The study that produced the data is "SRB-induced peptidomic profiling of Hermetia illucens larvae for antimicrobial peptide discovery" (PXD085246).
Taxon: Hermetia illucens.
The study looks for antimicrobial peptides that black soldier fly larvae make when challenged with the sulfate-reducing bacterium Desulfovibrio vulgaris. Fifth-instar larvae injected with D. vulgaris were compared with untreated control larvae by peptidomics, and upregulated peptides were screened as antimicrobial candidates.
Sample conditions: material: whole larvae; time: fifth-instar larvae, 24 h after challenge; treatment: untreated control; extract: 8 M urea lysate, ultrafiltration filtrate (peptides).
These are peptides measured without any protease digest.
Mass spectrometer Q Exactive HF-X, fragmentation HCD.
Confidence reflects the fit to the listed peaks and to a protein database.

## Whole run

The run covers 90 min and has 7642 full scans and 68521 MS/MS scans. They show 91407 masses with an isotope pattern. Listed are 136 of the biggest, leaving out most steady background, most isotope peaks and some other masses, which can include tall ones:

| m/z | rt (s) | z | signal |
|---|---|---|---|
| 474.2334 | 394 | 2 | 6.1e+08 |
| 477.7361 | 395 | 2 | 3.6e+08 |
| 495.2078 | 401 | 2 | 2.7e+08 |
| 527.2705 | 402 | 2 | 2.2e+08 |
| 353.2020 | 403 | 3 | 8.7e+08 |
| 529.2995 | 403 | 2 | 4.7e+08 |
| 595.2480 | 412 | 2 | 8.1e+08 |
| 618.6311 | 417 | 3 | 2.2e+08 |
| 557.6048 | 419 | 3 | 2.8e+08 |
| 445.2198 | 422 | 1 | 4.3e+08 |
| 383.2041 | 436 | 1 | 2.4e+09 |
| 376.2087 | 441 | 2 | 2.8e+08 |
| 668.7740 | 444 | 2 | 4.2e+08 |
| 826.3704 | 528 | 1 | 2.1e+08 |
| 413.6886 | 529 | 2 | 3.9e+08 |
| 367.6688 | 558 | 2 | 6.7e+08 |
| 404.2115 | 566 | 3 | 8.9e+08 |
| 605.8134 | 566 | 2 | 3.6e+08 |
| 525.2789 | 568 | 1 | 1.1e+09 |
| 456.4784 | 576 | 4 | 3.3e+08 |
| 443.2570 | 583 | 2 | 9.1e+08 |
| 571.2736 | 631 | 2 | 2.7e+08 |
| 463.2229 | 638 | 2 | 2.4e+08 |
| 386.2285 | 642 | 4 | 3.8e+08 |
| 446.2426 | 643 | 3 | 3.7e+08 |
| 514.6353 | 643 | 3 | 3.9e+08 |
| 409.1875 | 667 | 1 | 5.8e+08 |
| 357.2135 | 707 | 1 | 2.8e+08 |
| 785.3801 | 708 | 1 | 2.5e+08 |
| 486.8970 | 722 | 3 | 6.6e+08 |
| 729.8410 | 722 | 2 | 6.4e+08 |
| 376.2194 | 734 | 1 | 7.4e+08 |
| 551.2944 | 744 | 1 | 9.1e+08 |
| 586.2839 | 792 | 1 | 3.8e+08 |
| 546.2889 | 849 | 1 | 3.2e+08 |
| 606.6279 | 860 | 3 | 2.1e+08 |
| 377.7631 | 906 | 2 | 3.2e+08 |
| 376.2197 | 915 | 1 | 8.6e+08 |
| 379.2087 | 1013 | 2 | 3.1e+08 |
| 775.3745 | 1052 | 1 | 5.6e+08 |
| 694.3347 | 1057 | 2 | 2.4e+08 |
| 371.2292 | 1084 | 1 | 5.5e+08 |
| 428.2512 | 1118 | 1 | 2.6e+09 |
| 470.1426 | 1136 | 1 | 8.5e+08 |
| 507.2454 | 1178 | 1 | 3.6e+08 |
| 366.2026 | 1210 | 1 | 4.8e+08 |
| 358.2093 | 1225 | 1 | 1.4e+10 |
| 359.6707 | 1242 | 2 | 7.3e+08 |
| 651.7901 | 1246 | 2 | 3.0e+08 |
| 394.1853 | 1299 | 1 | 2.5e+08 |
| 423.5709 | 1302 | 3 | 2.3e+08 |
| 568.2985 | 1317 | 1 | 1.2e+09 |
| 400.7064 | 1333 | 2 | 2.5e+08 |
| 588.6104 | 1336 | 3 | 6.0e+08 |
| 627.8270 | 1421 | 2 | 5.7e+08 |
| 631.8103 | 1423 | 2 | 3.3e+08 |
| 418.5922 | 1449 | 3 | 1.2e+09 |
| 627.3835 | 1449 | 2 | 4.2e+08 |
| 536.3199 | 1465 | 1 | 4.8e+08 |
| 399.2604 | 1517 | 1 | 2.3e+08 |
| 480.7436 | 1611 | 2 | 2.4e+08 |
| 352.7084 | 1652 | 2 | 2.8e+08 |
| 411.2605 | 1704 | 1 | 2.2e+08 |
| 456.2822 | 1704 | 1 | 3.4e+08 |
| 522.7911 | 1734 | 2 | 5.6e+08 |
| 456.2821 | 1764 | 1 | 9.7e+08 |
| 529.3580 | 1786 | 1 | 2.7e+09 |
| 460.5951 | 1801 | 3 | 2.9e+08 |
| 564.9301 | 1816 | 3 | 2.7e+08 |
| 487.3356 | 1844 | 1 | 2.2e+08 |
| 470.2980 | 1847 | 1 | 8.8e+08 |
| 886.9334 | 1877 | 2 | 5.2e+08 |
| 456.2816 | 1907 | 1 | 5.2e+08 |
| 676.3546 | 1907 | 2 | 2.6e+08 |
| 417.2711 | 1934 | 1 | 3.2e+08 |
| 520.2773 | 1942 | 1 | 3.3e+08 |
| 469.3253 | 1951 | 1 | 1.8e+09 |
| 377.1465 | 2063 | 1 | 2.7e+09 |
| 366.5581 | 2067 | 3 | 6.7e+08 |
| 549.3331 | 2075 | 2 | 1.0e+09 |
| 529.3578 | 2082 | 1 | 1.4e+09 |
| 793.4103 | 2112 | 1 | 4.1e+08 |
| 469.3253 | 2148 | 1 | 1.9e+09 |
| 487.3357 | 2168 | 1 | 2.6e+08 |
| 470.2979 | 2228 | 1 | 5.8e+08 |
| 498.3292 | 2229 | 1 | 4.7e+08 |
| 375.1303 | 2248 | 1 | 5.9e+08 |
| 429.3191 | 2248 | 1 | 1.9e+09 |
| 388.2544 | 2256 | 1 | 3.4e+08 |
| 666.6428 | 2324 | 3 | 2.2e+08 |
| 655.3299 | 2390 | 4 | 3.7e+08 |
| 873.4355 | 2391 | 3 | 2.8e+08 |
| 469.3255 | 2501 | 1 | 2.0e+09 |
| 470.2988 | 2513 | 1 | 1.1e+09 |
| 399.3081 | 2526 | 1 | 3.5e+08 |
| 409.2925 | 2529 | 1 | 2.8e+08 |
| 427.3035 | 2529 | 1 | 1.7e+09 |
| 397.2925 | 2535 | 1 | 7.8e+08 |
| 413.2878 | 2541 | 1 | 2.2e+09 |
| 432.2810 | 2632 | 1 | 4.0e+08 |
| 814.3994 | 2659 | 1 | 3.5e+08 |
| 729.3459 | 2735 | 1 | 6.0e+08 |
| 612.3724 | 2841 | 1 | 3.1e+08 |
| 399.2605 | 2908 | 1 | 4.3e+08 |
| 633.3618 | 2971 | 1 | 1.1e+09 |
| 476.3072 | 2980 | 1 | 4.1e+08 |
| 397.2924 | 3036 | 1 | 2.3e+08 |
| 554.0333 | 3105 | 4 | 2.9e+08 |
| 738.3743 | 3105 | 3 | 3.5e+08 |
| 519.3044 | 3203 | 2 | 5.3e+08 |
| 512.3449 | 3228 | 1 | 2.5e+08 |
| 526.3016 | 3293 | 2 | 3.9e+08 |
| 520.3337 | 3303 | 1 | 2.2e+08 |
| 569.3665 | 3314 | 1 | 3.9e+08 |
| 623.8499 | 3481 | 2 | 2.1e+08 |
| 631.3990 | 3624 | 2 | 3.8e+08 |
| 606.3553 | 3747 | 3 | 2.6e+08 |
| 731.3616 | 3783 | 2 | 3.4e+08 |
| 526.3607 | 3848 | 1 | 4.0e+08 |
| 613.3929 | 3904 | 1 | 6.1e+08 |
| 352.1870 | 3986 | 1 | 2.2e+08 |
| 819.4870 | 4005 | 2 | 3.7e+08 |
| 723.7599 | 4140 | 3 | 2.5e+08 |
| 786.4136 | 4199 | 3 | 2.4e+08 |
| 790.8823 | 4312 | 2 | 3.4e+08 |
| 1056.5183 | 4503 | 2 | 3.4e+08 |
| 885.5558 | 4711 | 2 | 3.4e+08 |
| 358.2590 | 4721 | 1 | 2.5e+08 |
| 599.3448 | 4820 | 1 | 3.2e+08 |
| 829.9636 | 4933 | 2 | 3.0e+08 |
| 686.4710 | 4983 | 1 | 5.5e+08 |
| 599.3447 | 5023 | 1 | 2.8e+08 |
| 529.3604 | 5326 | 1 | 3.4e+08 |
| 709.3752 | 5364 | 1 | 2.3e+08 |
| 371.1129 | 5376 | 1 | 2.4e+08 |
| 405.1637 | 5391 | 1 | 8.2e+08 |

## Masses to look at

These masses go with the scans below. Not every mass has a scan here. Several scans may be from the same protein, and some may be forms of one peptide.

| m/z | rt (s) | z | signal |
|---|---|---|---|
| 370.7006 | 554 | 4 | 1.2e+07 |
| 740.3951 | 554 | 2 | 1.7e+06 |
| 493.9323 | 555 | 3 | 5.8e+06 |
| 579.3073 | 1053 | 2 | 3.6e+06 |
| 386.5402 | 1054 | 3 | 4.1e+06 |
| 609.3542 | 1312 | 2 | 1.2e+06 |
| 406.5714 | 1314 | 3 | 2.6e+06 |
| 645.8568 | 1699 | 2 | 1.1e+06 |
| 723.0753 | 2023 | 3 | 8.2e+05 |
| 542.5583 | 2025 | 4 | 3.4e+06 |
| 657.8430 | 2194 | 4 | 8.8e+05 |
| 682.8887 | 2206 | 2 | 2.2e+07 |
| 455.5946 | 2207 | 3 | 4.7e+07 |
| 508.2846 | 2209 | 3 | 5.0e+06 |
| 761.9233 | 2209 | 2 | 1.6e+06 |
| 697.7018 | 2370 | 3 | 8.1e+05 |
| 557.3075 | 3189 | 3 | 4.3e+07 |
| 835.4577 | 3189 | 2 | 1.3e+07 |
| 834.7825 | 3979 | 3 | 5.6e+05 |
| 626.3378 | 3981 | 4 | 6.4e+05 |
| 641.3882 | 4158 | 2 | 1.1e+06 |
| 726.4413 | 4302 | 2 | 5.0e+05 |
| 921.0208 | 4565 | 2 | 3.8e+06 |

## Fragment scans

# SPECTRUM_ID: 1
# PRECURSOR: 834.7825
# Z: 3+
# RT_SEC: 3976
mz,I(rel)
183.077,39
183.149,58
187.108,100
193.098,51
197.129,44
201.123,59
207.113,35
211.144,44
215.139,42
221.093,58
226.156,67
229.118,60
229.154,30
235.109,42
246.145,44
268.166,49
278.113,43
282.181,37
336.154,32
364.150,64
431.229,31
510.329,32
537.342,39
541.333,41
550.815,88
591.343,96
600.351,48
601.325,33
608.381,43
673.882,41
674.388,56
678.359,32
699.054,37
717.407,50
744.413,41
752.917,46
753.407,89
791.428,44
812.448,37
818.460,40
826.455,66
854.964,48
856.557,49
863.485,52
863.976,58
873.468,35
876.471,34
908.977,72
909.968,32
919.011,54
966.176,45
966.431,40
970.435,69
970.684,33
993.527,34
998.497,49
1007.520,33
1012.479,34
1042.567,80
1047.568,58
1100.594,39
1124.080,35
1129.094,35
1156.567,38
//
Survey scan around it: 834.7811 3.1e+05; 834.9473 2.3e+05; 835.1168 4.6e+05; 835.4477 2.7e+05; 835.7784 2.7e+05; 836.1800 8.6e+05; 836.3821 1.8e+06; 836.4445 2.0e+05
Ion assignments: y2 246.145; y8 998.497; y10 1156.567; b3 364.150; b7 818.460; b10²⁺ 550.815; b11²⁺ 600.351; b12²⁺ 673.882; b13²⁺ 717.407; b14²⁺ 752.917; b15²⁺ 826.455; b16²⁺ 854.964; b17²⁺ 919.011; b19²⁺ 1047.568; b20²⁺ 1129.094; y2-NH3 229.118; b2-H2O 183.077; b11-H2O²⁺ 591.343; b14-NH3²⁺ 744.413; a3 336.154; b12²⁺+i 674.388
Peptide candidates:
1. (+42.01)-SAYVARKGPKVFSAFGKWAYNL | 0.99

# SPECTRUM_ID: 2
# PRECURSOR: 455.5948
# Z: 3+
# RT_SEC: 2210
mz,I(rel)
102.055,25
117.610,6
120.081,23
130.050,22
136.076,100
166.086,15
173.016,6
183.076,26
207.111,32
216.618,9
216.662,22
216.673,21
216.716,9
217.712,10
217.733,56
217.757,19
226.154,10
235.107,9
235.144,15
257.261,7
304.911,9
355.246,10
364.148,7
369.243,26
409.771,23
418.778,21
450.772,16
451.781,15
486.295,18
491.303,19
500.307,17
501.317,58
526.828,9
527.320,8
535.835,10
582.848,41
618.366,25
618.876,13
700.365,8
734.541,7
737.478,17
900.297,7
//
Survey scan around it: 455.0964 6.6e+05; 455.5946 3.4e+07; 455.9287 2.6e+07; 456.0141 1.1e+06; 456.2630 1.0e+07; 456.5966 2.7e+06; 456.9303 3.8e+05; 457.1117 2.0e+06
Ion assignments: y1 166.086; y8²⁺ 451.781; y9²⁺ 501.317; y10²⁺ 582.848; y11²⁺ 618.366; b1 130.050; b3 364.148; b2-H2O 183.076; a1 102.055; AY-CO internal 207.111; PK internal 226.154; AY internal 235.107; F immonium 120.081; Y immonium 136.076
Peptide candidates:
1. (+42.01)-SAYVARKGPKVF | 0.90

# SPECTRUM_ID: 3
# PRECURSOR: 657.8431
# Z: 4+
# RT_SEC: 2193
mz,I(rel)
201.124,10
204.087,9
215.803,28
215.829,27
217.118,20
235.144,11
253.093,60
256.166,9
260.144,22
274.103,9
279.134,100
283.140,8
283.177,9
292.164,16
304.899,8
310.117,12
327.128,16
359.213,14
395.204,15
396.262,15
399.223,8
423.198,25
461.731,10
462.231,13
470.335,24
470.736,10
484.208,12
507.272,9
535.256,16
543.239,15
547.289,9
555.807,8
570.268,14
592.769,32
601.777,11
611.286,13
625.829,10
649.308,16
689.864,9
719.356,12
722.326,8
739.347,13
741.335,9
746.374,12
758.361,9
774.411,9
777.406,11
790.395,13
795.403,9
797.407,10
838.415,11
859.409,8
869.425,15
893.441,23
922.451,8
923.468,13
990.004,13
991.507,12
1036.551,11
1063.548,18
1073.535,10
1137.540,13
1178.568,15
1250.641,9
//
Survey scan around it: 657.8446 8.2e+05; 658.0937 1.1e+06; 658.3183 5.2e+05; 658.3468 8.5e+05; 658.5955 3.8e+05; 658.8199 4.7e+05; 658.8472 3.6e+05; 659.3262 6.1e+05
Ion assignments: y2 279.134; y5 611.286; y6 739.347; y7 838.415; y11 1137.540; y13²⁺ 689.864; y19²⁺ 990.004; b2 260.144; b3 359.213; b8 923.468; b9 1036.551; b11 1250.641; b11²⁺ 625.829; y5-CH4SO 547.289; y6-NH3 722.326; y7-CH4SO 774.411; y11-CH4SO 1073.535; TGD internal 274.103
Peptide candidates:
1. MKVYKTGDIVDIKGNGAVQKGM(+15.99)PY | 0.90
Likely co-fragmented peptide: HDGIFGNKAEDL (2+, m/z 658.32): b2 253.093; b3 310.117; b4 423.198; b5 570.268; b7 741.335; y7 746.374; b8 869.425; y8 893.441; y10 1063.548; y11 1178.568

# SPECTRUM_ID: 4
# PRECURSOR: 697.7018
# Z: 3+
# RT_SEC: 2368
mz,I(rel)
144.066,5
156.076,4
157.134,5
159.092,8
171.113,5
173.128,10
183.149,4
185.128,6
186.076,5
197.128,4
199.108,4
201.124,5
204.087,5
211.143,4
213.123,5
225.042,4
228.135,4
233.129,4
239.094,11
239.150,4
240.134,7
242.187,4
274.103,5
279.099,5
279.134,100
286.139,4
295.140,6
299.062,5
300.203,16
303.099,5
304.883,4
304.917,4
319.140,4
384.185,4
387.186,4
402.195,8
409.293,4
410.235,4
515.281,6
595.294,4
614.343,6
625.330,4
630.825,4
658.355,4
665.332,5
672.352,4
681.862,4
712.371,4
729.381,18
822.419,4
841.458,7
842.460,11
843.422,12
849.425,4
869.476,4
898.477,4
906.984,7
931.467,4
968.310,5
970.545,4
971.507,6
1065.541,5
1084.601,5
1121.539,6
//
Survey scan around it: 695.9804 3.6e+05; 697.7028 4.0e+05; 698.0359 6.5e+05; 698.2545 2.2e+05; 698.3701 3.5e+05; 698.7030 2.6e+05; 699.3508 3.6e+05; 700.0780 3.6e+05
Ion assignments: y2 279.134; y5 595.294; y7 822.419; y11 1121.539; y12²⁺ 625.330; y13²⁺ 681.862; y18²⁺ 931.467; b4 402.195; b5 515.281; b6 614.343; b7 729.381; b8 842.460; b9 970.545; b17²⁺ 841.458; b18²⁺ 906.984; b2-NH3 213.123; b4-H2O 384.185; b18-NH3²⁺ 898.477; AV internal 171.113; VQ internal 228.135; IK internal 242.187; TGD internal 274.103; GDI internal 286.139; TGDI internal 387.186
Peptide candidates:
1. KTGDIVDIKGNGAVQKGMPY | 0.99

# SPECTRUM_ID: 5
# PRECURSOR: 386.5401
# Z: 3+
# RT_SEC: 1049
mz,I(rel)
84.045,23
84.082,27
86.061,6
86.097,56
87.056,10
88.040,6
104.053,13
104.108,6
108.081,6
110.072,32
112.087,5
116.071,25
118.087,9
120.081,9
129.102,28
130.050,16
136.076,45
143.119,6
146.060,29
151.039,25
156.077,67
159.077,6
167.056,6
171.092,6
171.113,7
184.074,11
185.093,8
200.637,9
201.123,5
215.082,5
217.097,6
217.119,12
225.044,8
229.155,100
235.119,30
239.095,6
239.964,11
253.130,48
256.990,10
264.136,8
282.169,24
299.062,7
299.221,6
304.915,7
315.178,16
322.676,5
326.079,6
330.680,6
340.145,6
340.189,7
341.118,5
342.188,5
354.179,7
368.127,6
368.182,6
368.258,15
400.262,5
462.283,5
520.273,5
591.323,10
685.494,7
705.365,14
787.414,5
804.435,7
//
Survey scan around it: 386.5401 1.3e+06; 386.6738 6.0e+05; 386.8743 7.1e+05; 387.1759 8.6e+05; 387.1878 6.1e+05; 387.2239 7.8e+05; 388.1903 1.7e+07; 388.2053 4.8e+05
Ion assignments: y1 156.077; y2 253.130; y3 354.179; b2 159.077; b3 315.178; b5 591.323; b6 705.365; b7 804.435; y2-H2O 235.119; y9-NH3²⁺ 520.273; b7-NH3 787.414; L/I immonium 86.097; N immonium 87.056; H immonium 110.072; R-NH3 immonium 112.087; Y immonium 136.076
Peptide candidates:
1. TGRIYNVTPH | 0.99

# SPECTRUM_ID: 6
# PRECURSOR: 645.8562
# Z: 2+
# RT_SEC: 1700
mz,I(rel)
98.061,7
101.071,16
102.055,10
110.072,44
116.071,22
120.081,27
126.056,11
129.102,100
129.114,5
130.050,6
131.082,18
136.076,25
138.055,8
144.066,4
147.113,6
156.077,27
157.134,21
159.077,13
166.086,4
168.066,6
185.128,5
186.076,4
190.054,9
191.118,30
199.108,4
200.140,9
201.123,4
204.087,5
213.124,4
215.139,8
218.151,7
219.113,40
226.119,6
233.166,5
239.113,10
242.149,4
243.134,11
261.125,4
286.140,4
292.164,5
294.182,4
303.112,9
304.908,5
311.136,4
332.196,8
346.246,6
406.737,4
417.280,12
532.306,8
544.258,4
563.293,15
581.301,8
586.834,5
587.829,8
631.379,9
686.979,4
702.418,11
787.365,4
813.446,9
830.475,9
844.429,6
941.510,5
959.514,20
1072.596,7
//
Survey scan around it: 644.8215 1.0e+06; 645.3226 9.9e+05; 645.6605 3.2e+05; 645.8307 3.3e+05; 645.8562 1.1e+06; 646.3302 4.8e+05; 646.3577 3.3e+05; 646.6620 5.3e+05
Ion assignments: y1 147.113; y2 218.151; y3 346.246; y4 417.280; y5 532.306; y6 631.379; y7 702.418; y8 830.475; y9 959.514; y10 1072.596; b2 219.113; b3 332.196; y1-H2O 129.102; y2-H2O 200.140; y2-NH3 201.123; y8-NH3 813.446; y8-H2O²⁺ 406.737; y9-H2O 941.510; a2 191.118; AVD internal 286.140; Q immonium 101.071; E immonium 102.055; F immonium 120.081
Peptide candidates:
1. AFIEQAVDAKAK | 0.99

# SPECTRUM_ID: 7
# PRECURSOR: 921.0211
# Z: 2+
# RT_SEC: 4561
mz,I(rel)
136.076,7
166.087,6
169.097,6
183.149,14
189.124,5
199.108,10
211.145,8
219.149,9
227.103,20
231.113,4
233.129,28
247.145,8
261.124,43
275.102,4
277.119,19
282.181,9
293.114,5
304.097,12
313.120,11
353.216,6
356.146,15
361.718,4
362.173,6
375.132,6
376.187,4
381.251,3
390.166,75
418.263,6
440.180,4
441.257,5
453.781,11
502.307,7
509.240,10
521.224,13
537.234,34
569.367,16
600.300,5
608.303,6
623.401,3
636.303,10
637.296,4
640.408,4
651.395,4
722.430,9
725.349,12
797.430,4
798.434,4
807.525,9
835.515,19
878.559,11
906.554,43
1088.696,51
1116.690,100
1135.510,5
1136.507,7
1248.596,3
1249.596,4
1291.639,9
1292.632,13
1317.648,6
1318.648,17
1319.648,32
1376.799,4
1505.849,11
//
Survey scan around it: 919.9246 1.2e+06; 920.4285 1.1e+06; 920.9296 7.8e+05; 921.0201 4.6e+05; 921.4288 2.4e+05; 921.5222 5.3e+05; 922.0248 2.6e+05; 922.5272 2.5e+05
Ion assignments: y2 189.124; y6 725.349; b4 441.257; b6 651.395; b7 722.430; b8 835.515; b8²⁺ 418.263; b9 906.554; b9²⁺ 453.781; b10²⁺ 502.307; b11 1116.690; b13 1376.799; b14 1505.849; a6 623.401; a8 807.525; a9 878.559; a11 1088.696; PIA internal 282.181; ALAP internal 353.216; EFV internal 376.187; PYE internal 390.166; YEF internal 440.180; PYEF internal 537.234; PIPYE internal 600.300; PYEFV internal 636.303; Y immonium 136.076
Peptide candidates:
1. RIGNPIALAPIPYEFVA | 0.99
Likely co-fragmented peptide: DGMAFPPRFDLAPEEF (2+, m/z 919.93): y1 166.087; b3 304.097; b4 375.132; y4 521.224; y11 1317.648

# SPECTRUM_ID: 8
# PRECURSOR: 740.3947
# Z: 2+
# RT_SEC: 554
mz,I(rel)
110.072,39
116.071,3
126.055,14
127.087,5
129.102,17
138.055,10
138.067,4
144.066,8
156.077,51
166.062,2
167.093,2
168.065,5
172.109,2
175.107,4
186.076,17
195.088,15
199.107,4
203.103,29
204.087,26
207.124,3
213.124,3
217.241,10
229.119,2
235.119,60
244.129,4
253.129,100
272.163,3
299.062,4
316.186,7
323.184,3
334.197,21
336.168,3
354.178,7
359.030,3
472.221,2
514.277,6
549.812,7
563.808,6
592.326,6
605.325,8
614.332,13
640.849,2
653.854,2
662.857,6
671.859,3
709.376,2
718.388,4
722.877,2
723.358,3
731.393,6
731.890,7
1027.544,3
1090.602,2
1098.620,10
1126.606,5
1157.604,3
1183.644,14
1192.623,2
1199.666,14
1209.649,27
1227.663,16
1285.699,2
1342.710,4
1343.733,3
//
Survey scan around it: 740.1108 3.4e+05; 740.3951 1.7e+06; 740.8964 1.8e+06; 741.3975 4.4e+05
Relative to scan 5, this peptide measures about 322.18 Da heavier. Shared peaks include scan 5's y1, y2 and y3. Moved by the same mass: scan 5's b6 to 1027.544 (b9 here), b7 to 1126.606 (b10 here).
Ion assignments: y1 156.077; y2 253.129; y3 354.178; y10 1157.604; y11 1285.699; y12 1342.710; y12²⁺ 671.859; b2 195.088; b3 323.184; b9 1027.544; b9²⁺ 514.277; b10 1126.606; b10²⁺ 563.808; b11 1227.663; b11²⁺ 614.332; b12²⁺ 662.857; y1-H2O 138.067; y2-H2O 235.119; y3-H2O 336.168; b11-H2O 1209.649; b11-H2O²⁺ 605.325; b12-H2O²⁺ 653.854; a2 167.093; a10 1098.620; a11 1199.666; p-H2O²⁺ 731.393; p-NH3²⁺ 731.890; TP internal 199.107; H immonium 110.072
Peptide candidates:
1. HGKTGRIYNVTPH | 0.99

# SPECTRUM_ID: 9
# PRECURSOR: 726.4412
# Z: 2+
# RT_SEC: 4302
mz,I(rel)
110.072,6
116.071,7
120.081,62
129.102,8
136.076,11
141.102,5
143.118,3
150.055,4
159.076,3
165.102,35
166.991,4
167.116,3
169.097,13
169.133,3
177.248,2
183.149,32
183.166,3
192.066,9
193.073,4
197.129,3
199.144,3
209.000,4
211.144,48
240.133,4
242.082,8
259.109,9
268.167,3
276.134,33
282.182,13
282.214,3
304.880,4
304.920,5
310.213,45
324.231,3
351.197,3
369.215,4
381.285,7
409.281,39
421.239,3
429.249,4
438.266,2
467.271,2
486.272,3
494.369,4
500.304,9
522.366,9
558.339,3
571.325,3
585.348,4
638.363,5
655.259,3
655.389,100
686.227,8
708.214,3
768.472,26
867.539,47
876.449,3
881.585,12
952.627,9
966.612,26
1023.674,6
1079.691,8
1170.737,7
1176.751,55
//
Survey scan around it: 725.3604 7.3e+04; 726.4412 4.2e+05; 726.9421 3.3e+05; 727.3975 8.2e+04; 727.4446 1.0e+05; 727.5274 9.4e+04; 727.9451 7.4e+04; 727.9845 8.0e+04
Ion assignments: y6 558.339; y7 655.389; y8 768.472; y9 867.539; y10 966.612; y11 1079.691; y12 1176.751; b2 276.134; b4 486.272; b5 585.348; y7-NH3 638.363; b2-NH3 259.109; PL-CO internal 183.149; VV internal 199.144; PL internal 211.144; IPG internal 268.167; PLV internal 310.213; PLVV internal 409.281; PGVGR internal 467.271; PLVVI internal 522.366; F immonium 120.081
Peptide candidates:
1. FQPLVVIPGVGRVA | 0.99

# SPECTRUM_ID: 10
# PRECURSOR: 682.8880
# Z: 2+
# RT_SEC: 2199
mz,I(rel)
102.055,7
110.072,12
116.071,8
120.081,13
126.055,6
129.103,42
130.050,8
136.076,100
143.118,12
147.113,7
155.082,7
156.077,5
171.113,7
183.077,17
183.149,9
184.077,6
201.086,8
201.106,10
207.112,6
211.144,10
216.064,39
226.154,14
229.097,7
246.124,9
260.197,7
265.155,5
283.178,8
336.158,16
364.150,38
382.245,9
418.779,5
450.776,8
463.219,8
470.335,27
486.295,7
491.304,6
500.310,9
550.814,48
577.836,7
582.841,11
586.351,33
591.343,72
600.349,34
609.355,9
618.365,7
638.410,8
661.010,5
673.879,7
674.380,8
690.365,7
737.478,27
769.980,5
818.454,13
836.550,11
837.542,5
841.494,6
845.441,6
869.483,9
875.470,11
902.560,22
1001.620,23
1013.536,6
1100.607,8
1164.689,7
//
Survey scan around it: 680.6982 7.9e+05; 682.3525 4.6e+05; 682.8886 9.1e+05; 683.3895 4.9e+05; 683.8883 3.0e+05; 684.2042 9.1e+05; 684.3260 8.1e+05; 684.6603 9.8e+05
The same neutral mass as scan 2, at another charge and at about the same time. The peaks in common include that scan's b1, b3, y10²⁺ and y11²⁺.
Ion assignments: y2 265.155; y8 902.560; y9 1001.620; y10 1164.689; y10²⁺ 582.841; y11²⁺ 618.365; b1 130.050; b2 201.086; b3 364.150; b4 463.219; b6 690.365; b7 818.454; b8 875.470; b10 1100.607; b10²⁺ 550.814; b11²⁺ 600.349; b2-H2O 183.077; b11-H2O²⁺ 591.343; a1 102.055; a3 336.158; p-H2O²⁺ 673.879; p-NH3²⁺ 674.380; VA-CO internal 143.118; GP internal 155.082; VA internal 171.113; PK internal 226.154; KGP internal 283.178; GPKV internal 382.245; F immonium 120.081; Y immonium 136.076
Peptide candidates:
1. (+42.01)-SAYVARKGPKVF | 0.99

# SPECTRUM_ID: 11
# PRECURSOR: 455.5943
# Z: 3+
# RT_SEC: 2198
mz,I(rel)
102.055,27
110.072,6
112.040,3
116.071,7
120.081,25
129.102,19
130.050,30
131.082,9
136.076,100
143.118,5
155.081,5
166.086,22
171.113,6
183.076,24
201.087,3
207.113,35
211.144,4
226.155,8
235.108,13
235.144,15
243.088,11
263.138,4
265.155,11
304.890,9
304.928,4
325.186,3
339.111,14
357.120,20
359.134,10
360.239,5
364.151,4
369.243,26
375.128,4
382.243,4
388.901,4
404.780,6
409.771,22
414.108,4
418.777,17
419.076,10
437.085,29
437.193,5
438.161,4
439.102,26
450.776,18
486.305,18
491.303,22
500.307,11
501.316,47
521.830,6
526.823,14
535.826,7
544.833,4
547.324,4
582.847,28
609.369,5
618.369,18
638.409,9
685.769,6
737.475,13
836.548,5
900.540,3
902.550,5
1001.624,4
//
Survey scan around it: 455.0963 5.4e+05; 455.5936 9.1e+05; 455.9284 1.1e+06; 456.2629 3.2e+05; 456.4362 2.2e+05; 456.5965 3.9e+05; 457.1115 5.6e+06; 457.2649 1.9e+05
Same neutral mass as scan 10, at another charge and at about the same time. Shared peaks include scan 10's b1, b2, b3, y2, y8, y9, y10²⁺ and y11²⁺.
Ion assignments: y1 166.086; y2 265.155; y5 547.324; y8 902.550; y9 1001.624; y9²⁺ 501.316; y10²⁺ 582.847; y10³⁺ 388.901; y11²⁺ 618.369; b1 130.050; b2 201.087; b3 364.151; b2-H2O 183.076; a1 102.055; VA-CO internal 143.118; GP internal 155.081; VA internal 171.113; AY-CO internal 207.113; PK internal 226.155; AY internal 235.108; YV-CO internal 235.144; YV internal 263.138; GPKV internal 382.243; F immonium 120.081; Y immonium 136.076
Peptide candidates:
1. (+42.01)-SAYVARKGPKVF | 0.99

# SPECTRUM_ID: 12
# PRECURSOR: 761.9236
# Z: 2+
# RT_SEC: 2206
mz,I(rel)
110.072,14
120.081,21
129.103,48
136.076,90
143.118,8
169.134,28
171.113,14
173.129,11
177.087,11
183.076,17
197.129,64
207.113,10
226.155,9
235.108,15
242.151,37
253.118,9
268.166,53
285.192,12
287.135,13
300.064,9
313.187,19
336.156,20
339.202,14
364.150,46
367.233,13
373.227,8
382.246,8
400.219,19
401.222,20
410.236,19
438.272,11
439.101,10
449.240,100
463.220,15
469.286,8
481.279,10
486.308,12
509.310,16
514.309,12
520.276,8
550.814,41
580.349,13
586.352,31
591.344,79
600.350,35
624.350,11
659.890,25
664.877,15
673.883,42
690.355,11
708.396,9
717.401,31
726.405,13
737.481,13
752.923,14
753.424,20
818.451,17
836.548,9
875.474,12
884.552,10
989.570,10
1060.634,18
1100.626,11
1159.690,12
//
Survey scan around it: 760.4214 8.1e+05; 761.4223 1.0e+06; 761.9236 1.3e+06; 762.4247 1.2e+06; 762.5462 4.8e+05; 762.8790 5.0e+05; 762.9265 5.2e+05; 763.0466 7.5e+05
Compared with scan 10, this peptide measures about 158.07 Da heavier. Shared peaks include that scan's b3, b4, b6, b7, b8, b10, b10²⁺ and b11²⁺. Moved by the same mass: that scan's y8 to 1060.634 (y10 here), y9 to 1159.690 (y11 here).
Ion assignments: y2 177.087; y10 1060.634; y11 1159.690; y11²⁺ 580.349; b3 364.150; b4 463.220; b6 690.355; b7 818.451; b8 875.474; b10 1100.626; b10²⁺ 550.814; b11²⁺ 600.350; b12²⁺ 673.883; b13²⁺ 717.401; b2-H2O 183.076; b7-NH3²⁺ 401.222; b11-H2O²⁺ 591.344; b12-H2O²⁺ 664.877; b13-H2O²⁺ 708.396; a3 336.156; p-H2O²⁺ 752.923; VA-CO internal 143.118; VA internal 171.113; AY-CO internal 207.113; PK internal 226.155; AY internal 235.108; GPKV internal 382.246; F immonium 120.081; Y immonium 136.076; p-H2O²⁺+i 753.424
Peptide candidates:
1. (+42.01)-SAYVARKGPKVFSA | 0.99

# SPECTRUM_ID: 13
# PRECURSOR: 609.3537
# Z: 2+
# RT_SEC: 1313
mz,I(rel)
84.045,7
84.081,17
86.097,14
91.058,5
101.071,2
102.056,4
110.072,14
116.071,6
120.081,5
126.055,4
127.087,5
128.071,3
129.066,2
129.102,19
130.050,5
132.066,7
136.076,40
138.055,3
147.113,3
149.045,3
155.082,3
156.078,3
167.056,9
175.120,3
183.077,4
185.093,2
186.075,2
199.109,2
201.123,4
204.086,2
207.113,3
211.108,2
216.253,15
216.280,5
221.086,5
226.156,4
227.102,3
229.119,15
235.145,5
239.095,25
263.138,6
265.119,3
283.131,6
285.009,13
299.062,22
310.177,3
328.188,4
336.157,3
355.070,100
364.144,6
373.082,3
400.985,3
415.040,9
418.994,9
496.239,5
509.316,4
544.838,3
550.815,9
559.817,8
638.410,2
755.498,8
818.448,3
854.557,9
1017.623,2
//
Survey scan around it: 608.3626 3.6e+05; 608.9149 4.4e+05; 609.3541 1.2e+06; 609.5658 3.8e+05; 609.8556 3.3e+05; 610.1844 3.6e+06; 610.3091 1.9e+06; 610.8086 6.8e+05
Against scan 11, this peptide measures about 147.07 Da lighter. Recurring here: that scan's b1. Moved by the same mass, divided by the ion's charge: that scan's y8 to 755.498 (y7 here), y9 to 854.557 (y8 here), y10²⁺ to 509.316 (y9²⁺ here), y11²⁺ to 544.838 (y10²⁺ here).
Ion assignments: y7 755.498; y8 854.557; y9 1017.623; y9²⁺ 509.316; y10²⁺ 544.838; b1 130.050; b7 818.448; b10²⁺ 550.815; b2-H2O 183.077; a1 102.056; a3 336.157; K-NH3 immonium 84.081; Y immonium 136.076
Peptide candidates:
1. (+42.01)-SAYVARKGPKV | 0.99

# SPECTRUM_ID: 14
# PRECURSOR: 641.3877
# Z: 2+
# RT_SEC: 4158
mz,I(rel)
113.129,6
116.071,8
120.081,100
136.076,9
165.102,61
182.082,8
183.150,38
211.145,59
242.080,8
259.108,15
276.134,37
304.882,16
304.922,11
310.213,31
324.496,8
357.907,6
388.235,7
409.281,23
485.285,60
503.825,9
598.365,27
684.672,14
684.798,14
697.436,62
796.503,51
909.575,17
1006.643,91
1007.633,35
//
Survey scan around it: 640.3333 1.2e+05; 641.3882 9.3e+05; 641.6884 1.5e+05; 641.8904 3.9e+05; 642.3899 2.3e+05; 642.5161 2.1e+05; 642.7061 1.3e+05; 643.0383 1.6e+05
Compared with scan 9, the neutral mass is about 170.11 Da lighter. Shared peaks include that scan's b2. Shifted by that mass: scan 9's y6 to 388.235 (y4 here), y7 to 485.285 (y5 here), y8 to 598.365 (y6 here), y9 to 697.436 (y7 here), y10 to 796.503 (y8 here).
Ion assignments: y4 388.235; y5 485.285; y6 598.365; y7 697.436; y8 796.503; y9 909.575; y10 1006.643; y10²⁺ 503.825; b2 276.134; b2-NH3 259.108; PL-CO internal 183.150; PL internal 211.145; PLV internal 310.213; PLVV internal 409.281; F immonium 120.081
Peptide candidates:
1. FQPLVVIPGVGR | 0.99

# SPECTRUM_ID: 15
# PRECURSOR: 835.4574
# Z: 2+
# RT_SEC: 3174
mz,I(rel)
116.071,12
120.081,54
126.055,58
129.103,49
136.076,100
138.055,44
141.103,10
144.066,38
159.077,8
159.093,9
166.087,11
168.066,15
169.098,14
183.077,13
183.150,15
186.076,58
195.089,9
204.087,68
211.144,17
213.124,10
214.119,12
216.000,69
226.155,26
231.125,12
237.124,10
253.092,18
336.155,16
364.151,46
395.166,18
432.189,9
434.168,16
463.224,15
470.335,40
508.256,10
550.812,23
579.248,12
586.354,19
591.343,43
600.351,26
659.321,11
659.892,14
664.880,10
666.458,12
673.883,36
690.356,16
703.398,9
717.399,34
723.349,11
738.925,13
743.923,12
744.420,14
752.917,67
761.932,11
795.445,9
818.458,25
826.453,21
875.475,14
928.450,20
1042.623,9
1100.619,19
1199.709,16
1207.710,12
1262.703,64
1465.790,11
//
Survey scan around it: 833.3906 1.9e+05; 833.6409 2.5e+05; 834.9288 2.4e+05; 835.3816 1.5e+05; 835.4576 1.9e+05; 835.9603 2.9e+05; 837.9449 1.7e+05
Relative to scan 12, this peptide measures about 147.07 Da heavier. The peaks in common include that scan's b6, b7, b8, b10, b10²⁺, b11²⁺, b12²⁺ and b13²⁺. Moved by the same mass: that scan's y10 to 1207.710 (y11 here).
Ion assignments: y1 166.087; y2 237.124; y7 795.445; y11 1207.710; b3 364.151; b4 463.224; b6 690.356; b7 818.458; b8 875.475; b10 1100.619; b10²⁺ 550.812; b11 1199.709; b11²⁺ 600.351; b12²⁺ 673.883; b13²⁺ 717.399; b14²⁺ 752.917; y14-H2O²⁺ 761.932; b2-H2O 183.077; b11-H2O²⁺ 591.343; b12-H2O²⁺ 664.880; b14-H2O²⁺ 743.923; a3 336.155; p-H2O²⁺ 826.453; SA internal 159.077; PK internal 226.155; F immonium 120.081; Y immonium 136.076; b14-H2O²⁺+i 744.420
Peptide candidates:
1. (+42.01)-SAYVARKGPKVFSAF | 0.99

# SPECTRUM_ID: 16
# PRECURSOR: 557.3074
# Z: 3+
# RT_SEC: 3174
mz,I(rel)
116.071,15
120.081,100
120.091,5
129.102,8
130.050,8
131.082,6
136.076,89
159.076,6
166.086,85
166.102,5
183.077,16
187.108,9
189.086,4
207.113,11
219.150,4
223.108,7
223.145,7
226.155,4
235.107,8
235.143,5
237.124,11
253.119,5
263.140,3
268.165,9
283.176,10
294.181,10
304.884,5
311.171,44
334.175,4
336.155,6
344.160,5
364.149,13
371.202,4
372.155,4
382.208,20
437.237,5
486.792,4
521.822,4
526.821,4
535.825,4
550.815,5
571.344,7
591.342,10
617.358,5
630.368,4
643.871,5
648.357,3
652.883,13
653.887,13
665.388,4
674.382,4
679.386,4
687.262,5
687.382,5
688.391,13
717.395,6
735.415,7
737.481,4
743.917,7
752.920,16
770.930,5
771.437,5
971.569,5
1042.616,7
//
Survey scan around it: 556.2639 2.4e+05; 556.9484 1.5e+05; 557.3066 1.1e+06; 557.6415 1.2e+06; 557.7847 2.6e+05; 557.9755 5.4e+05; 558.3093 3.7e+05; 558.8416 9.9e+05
The same neutral mass as scan 15, in a different charge state and at about the same time. Shared peaks include that scan's b3, b10²⁺, b13²⁺, b14²⁺, y1 and y2.
Ion assignments: y1 166.086; y2 237.124; y12²⁺ 653.887; y13²⁺ 735.415; y14²⁺ 770.930; b1 130.050; b3 364.149; b10²⁺ 550.815; b13²⁺ 717.395; b14²⁺ 752.920; b2-H2O 183.077; b11-H2O²⁺ 591.342; b14-H2O²⁺ 743.917; a3 336.155; SA-CO internal 131.082; SA internal 159.076; AY-CO internal 207.113; PK internal 226.155; AY internal 235.107; YV-CO internal 235.143; YV internal 263.140; KGP internal 283.176; AYV internal 334.175; F immonium 120.081; Y immonium 136.076; y14²⁺+i 771.437
Peptide candidates:
1. (+42.01)-SAYVARKGPKVFSAF | 0.90

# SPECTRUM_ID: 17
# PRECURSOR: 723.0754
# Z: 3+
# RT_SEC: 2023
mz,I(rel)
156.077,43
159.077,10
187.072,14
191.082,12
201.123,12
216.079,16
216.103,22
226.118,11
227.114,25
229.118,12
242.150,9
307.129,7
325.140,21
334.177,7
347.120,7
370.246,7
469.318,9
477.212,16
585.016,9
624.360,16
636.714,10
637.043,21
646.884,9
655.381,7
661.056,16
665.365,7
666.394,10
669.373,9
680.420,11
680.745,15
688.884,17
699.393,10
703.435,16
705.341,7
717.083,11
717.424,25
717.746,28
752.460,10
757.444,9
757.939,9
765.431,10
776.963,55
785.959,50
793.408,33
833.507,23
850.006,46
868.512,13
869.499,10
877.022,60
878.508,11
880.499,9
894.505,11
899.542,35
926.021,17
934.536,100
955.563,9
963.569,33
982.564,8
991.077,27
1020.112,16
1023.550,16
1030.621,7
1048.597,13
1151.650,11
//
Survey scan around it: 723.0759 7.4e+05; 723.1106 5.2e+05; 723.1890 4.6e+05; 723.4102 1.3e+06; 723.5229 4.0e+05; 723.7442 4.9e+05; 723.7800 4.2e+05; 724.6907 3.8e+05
Ion assignments: y5 624.360; y6 752.460; y10²⁺ 646.884; y11²⁺ 703.435; y12²⁺ 776.963; y13²⁺ 833.507; y14²⁺ 877.022; y15²⁺ 934.536; y16²⁺ 991.077; y16³⁺ 661.056; y17²⁺ 1048.597; y17³⁺ 699.393; b2 187.072; y2-H2O 242.150; y14-NH3²⁺ 868.512; y15-NH3²⁺ 926.021; y16-NH3²⁺ 982.564; a2 159.077
Peptide candidates:
1. ADIDSIFLRQKQKHRAQL | 0.99

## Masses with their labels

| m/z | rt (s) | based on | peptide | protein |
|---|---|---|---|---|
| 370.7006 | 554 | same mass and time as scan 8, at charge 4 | HGKTGRIYNVTPH | 60S ribosomal protein L21 (A0A7R8YXJ5) |
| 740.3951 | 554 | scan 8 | HGKTGRIYNVTPH | 60S ribosomal protein L21 (A0A7R8YXJ5) |
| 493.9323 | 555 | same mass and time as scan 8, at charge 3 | HGKTGRIYNVTPH | 60S ribosomal protein L21 (A0A7R8YXJ5) |
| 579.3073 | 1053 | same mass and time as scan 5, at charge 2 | TGRIYNVTPH | 60S ribosomal protein L21 (A0A7R8YXJ5) |
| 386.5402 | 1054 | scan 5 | TGRIYNVTPH | 60S ribosomal protein L21 (A0A7R8YXJ5) |
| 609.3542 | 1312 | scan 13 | (+42.01)-SAYVARKGPKV | Cytochrome b-c1 complex subunit 7 (A0A7R8UZ14) |
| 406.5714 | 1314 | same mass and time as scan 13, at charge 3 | (+42.01)-SAYVARKGPKV | Cytochrome b-c1 complex subunit 7 (A0A7R8UZ14) |
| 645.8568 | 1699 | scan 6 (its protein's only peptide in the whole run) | AFIEQAVDAKAK | Thioredoxin domain-containing protein (A0A7R8UMB0) (rests on one peptide) |
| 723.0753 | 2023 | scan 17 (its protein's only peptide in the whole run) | ADIDSIFLRQKQKHRAQL | Ak2 (rests on one peptide) |
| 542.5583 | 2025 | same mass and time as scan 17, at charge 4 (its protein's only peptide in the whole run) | ADIDSIFLRQKQKHRAQL | Ak2 (rests on one peptide) |
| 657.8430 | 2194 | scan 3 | MKVYKTGDIVDIKGNGAVQKGM(+15.99)PY | 60S ribosomal protein L21 (A0A7R8YXJ5) |
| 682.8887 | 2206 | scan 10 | (+42.01)-SAYVARKGPKVF | Cytochrome b-c1 complex subunit 7 (A0A7R8UZ14) |
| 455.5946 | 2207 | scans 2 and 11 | (+42.01)-SAYVARKGPKVF | Cytochrome b-c1 complex subunit 7 (A0A7R8UZ14) |
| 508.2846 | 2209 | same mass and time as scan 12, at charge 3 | (+42.01)-SAYVARKGPKVFSA | Cytochrome b-c1 complex subunit 7 (A0A7R8UZ14) |
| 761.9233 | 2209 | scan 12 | (+42.01)-SAYVARKGPKVFSA | Cytochrome b-c1 complex subunit 7 (A0A7R8UZ14) |
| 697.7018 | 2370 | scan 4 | KTGDIVDIKGNGAVQKGMPY | 60S ribosomal protein L21 (A0A7R8YXJ5) |
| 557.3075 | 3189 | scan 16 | (+42.01)-SAYVARKGPKVFSAF | Cytochrome b-c1 complex subunit 7 (A0A7R8UZ14) |
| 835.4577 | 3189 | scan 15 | (+42.01)-SAYVARKGPKVFSAF | Cytochrome b-c1 complex subunit 7 (A0A7R8UZ14) |
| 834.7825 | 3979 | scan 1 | (+42.01)-SAYVARKGPKVFSAFGKWAYNL | Cytochrome b-c1 complex subunit 7 (A0A7R8UZ14) |
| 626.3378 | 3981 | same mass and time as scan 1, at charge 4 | (+42.01)-SAYVARKGPKVFSAFGKWAYNL | Cytochrome b-c1 complex subunit 7 (A0A7R8UZ14) |
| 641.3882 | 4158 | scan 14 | FQPLVVIPGVGR | Carboxylesterase type B domain-containing protein (A0A7R8YPU3) |
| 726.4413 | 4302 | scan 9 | FQPLVVIPGVGRVA | Carboxylesterase type B domain-containing protein (A0A7R8YPU3) |
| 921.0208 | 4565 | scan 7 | RIGNPIALAPIPYEFVA | 60S ribosomal protein L21 (A0A7R8YXJ5) |

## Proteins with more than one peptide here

- Scans 1, 2, 10, 11, 12, 13, 15 and 16: 5 peptides of Cytochrome b-c1 complex subunit 7 (HERILL_LOCUS11150, A0A7R8UZ14). These scans cover residues 2-23 of its 111 residues.
- Scans 3, 4, 5, 7 and 8: 5 peptides of 60S ribosomal protein L21 (HERILL_LOCUS11638, A0A7R8YXJ5). These scans cover residues 31-54, 58-70 and 122-138 of its 138 residues.
- Scans 9 and 14: 2 peptides of Carboxylesterase type B domain-containing protein (HERILL_LOCUS4234, A0A7R8YPU3). These scans cover residues 19-32 of its 546 residues.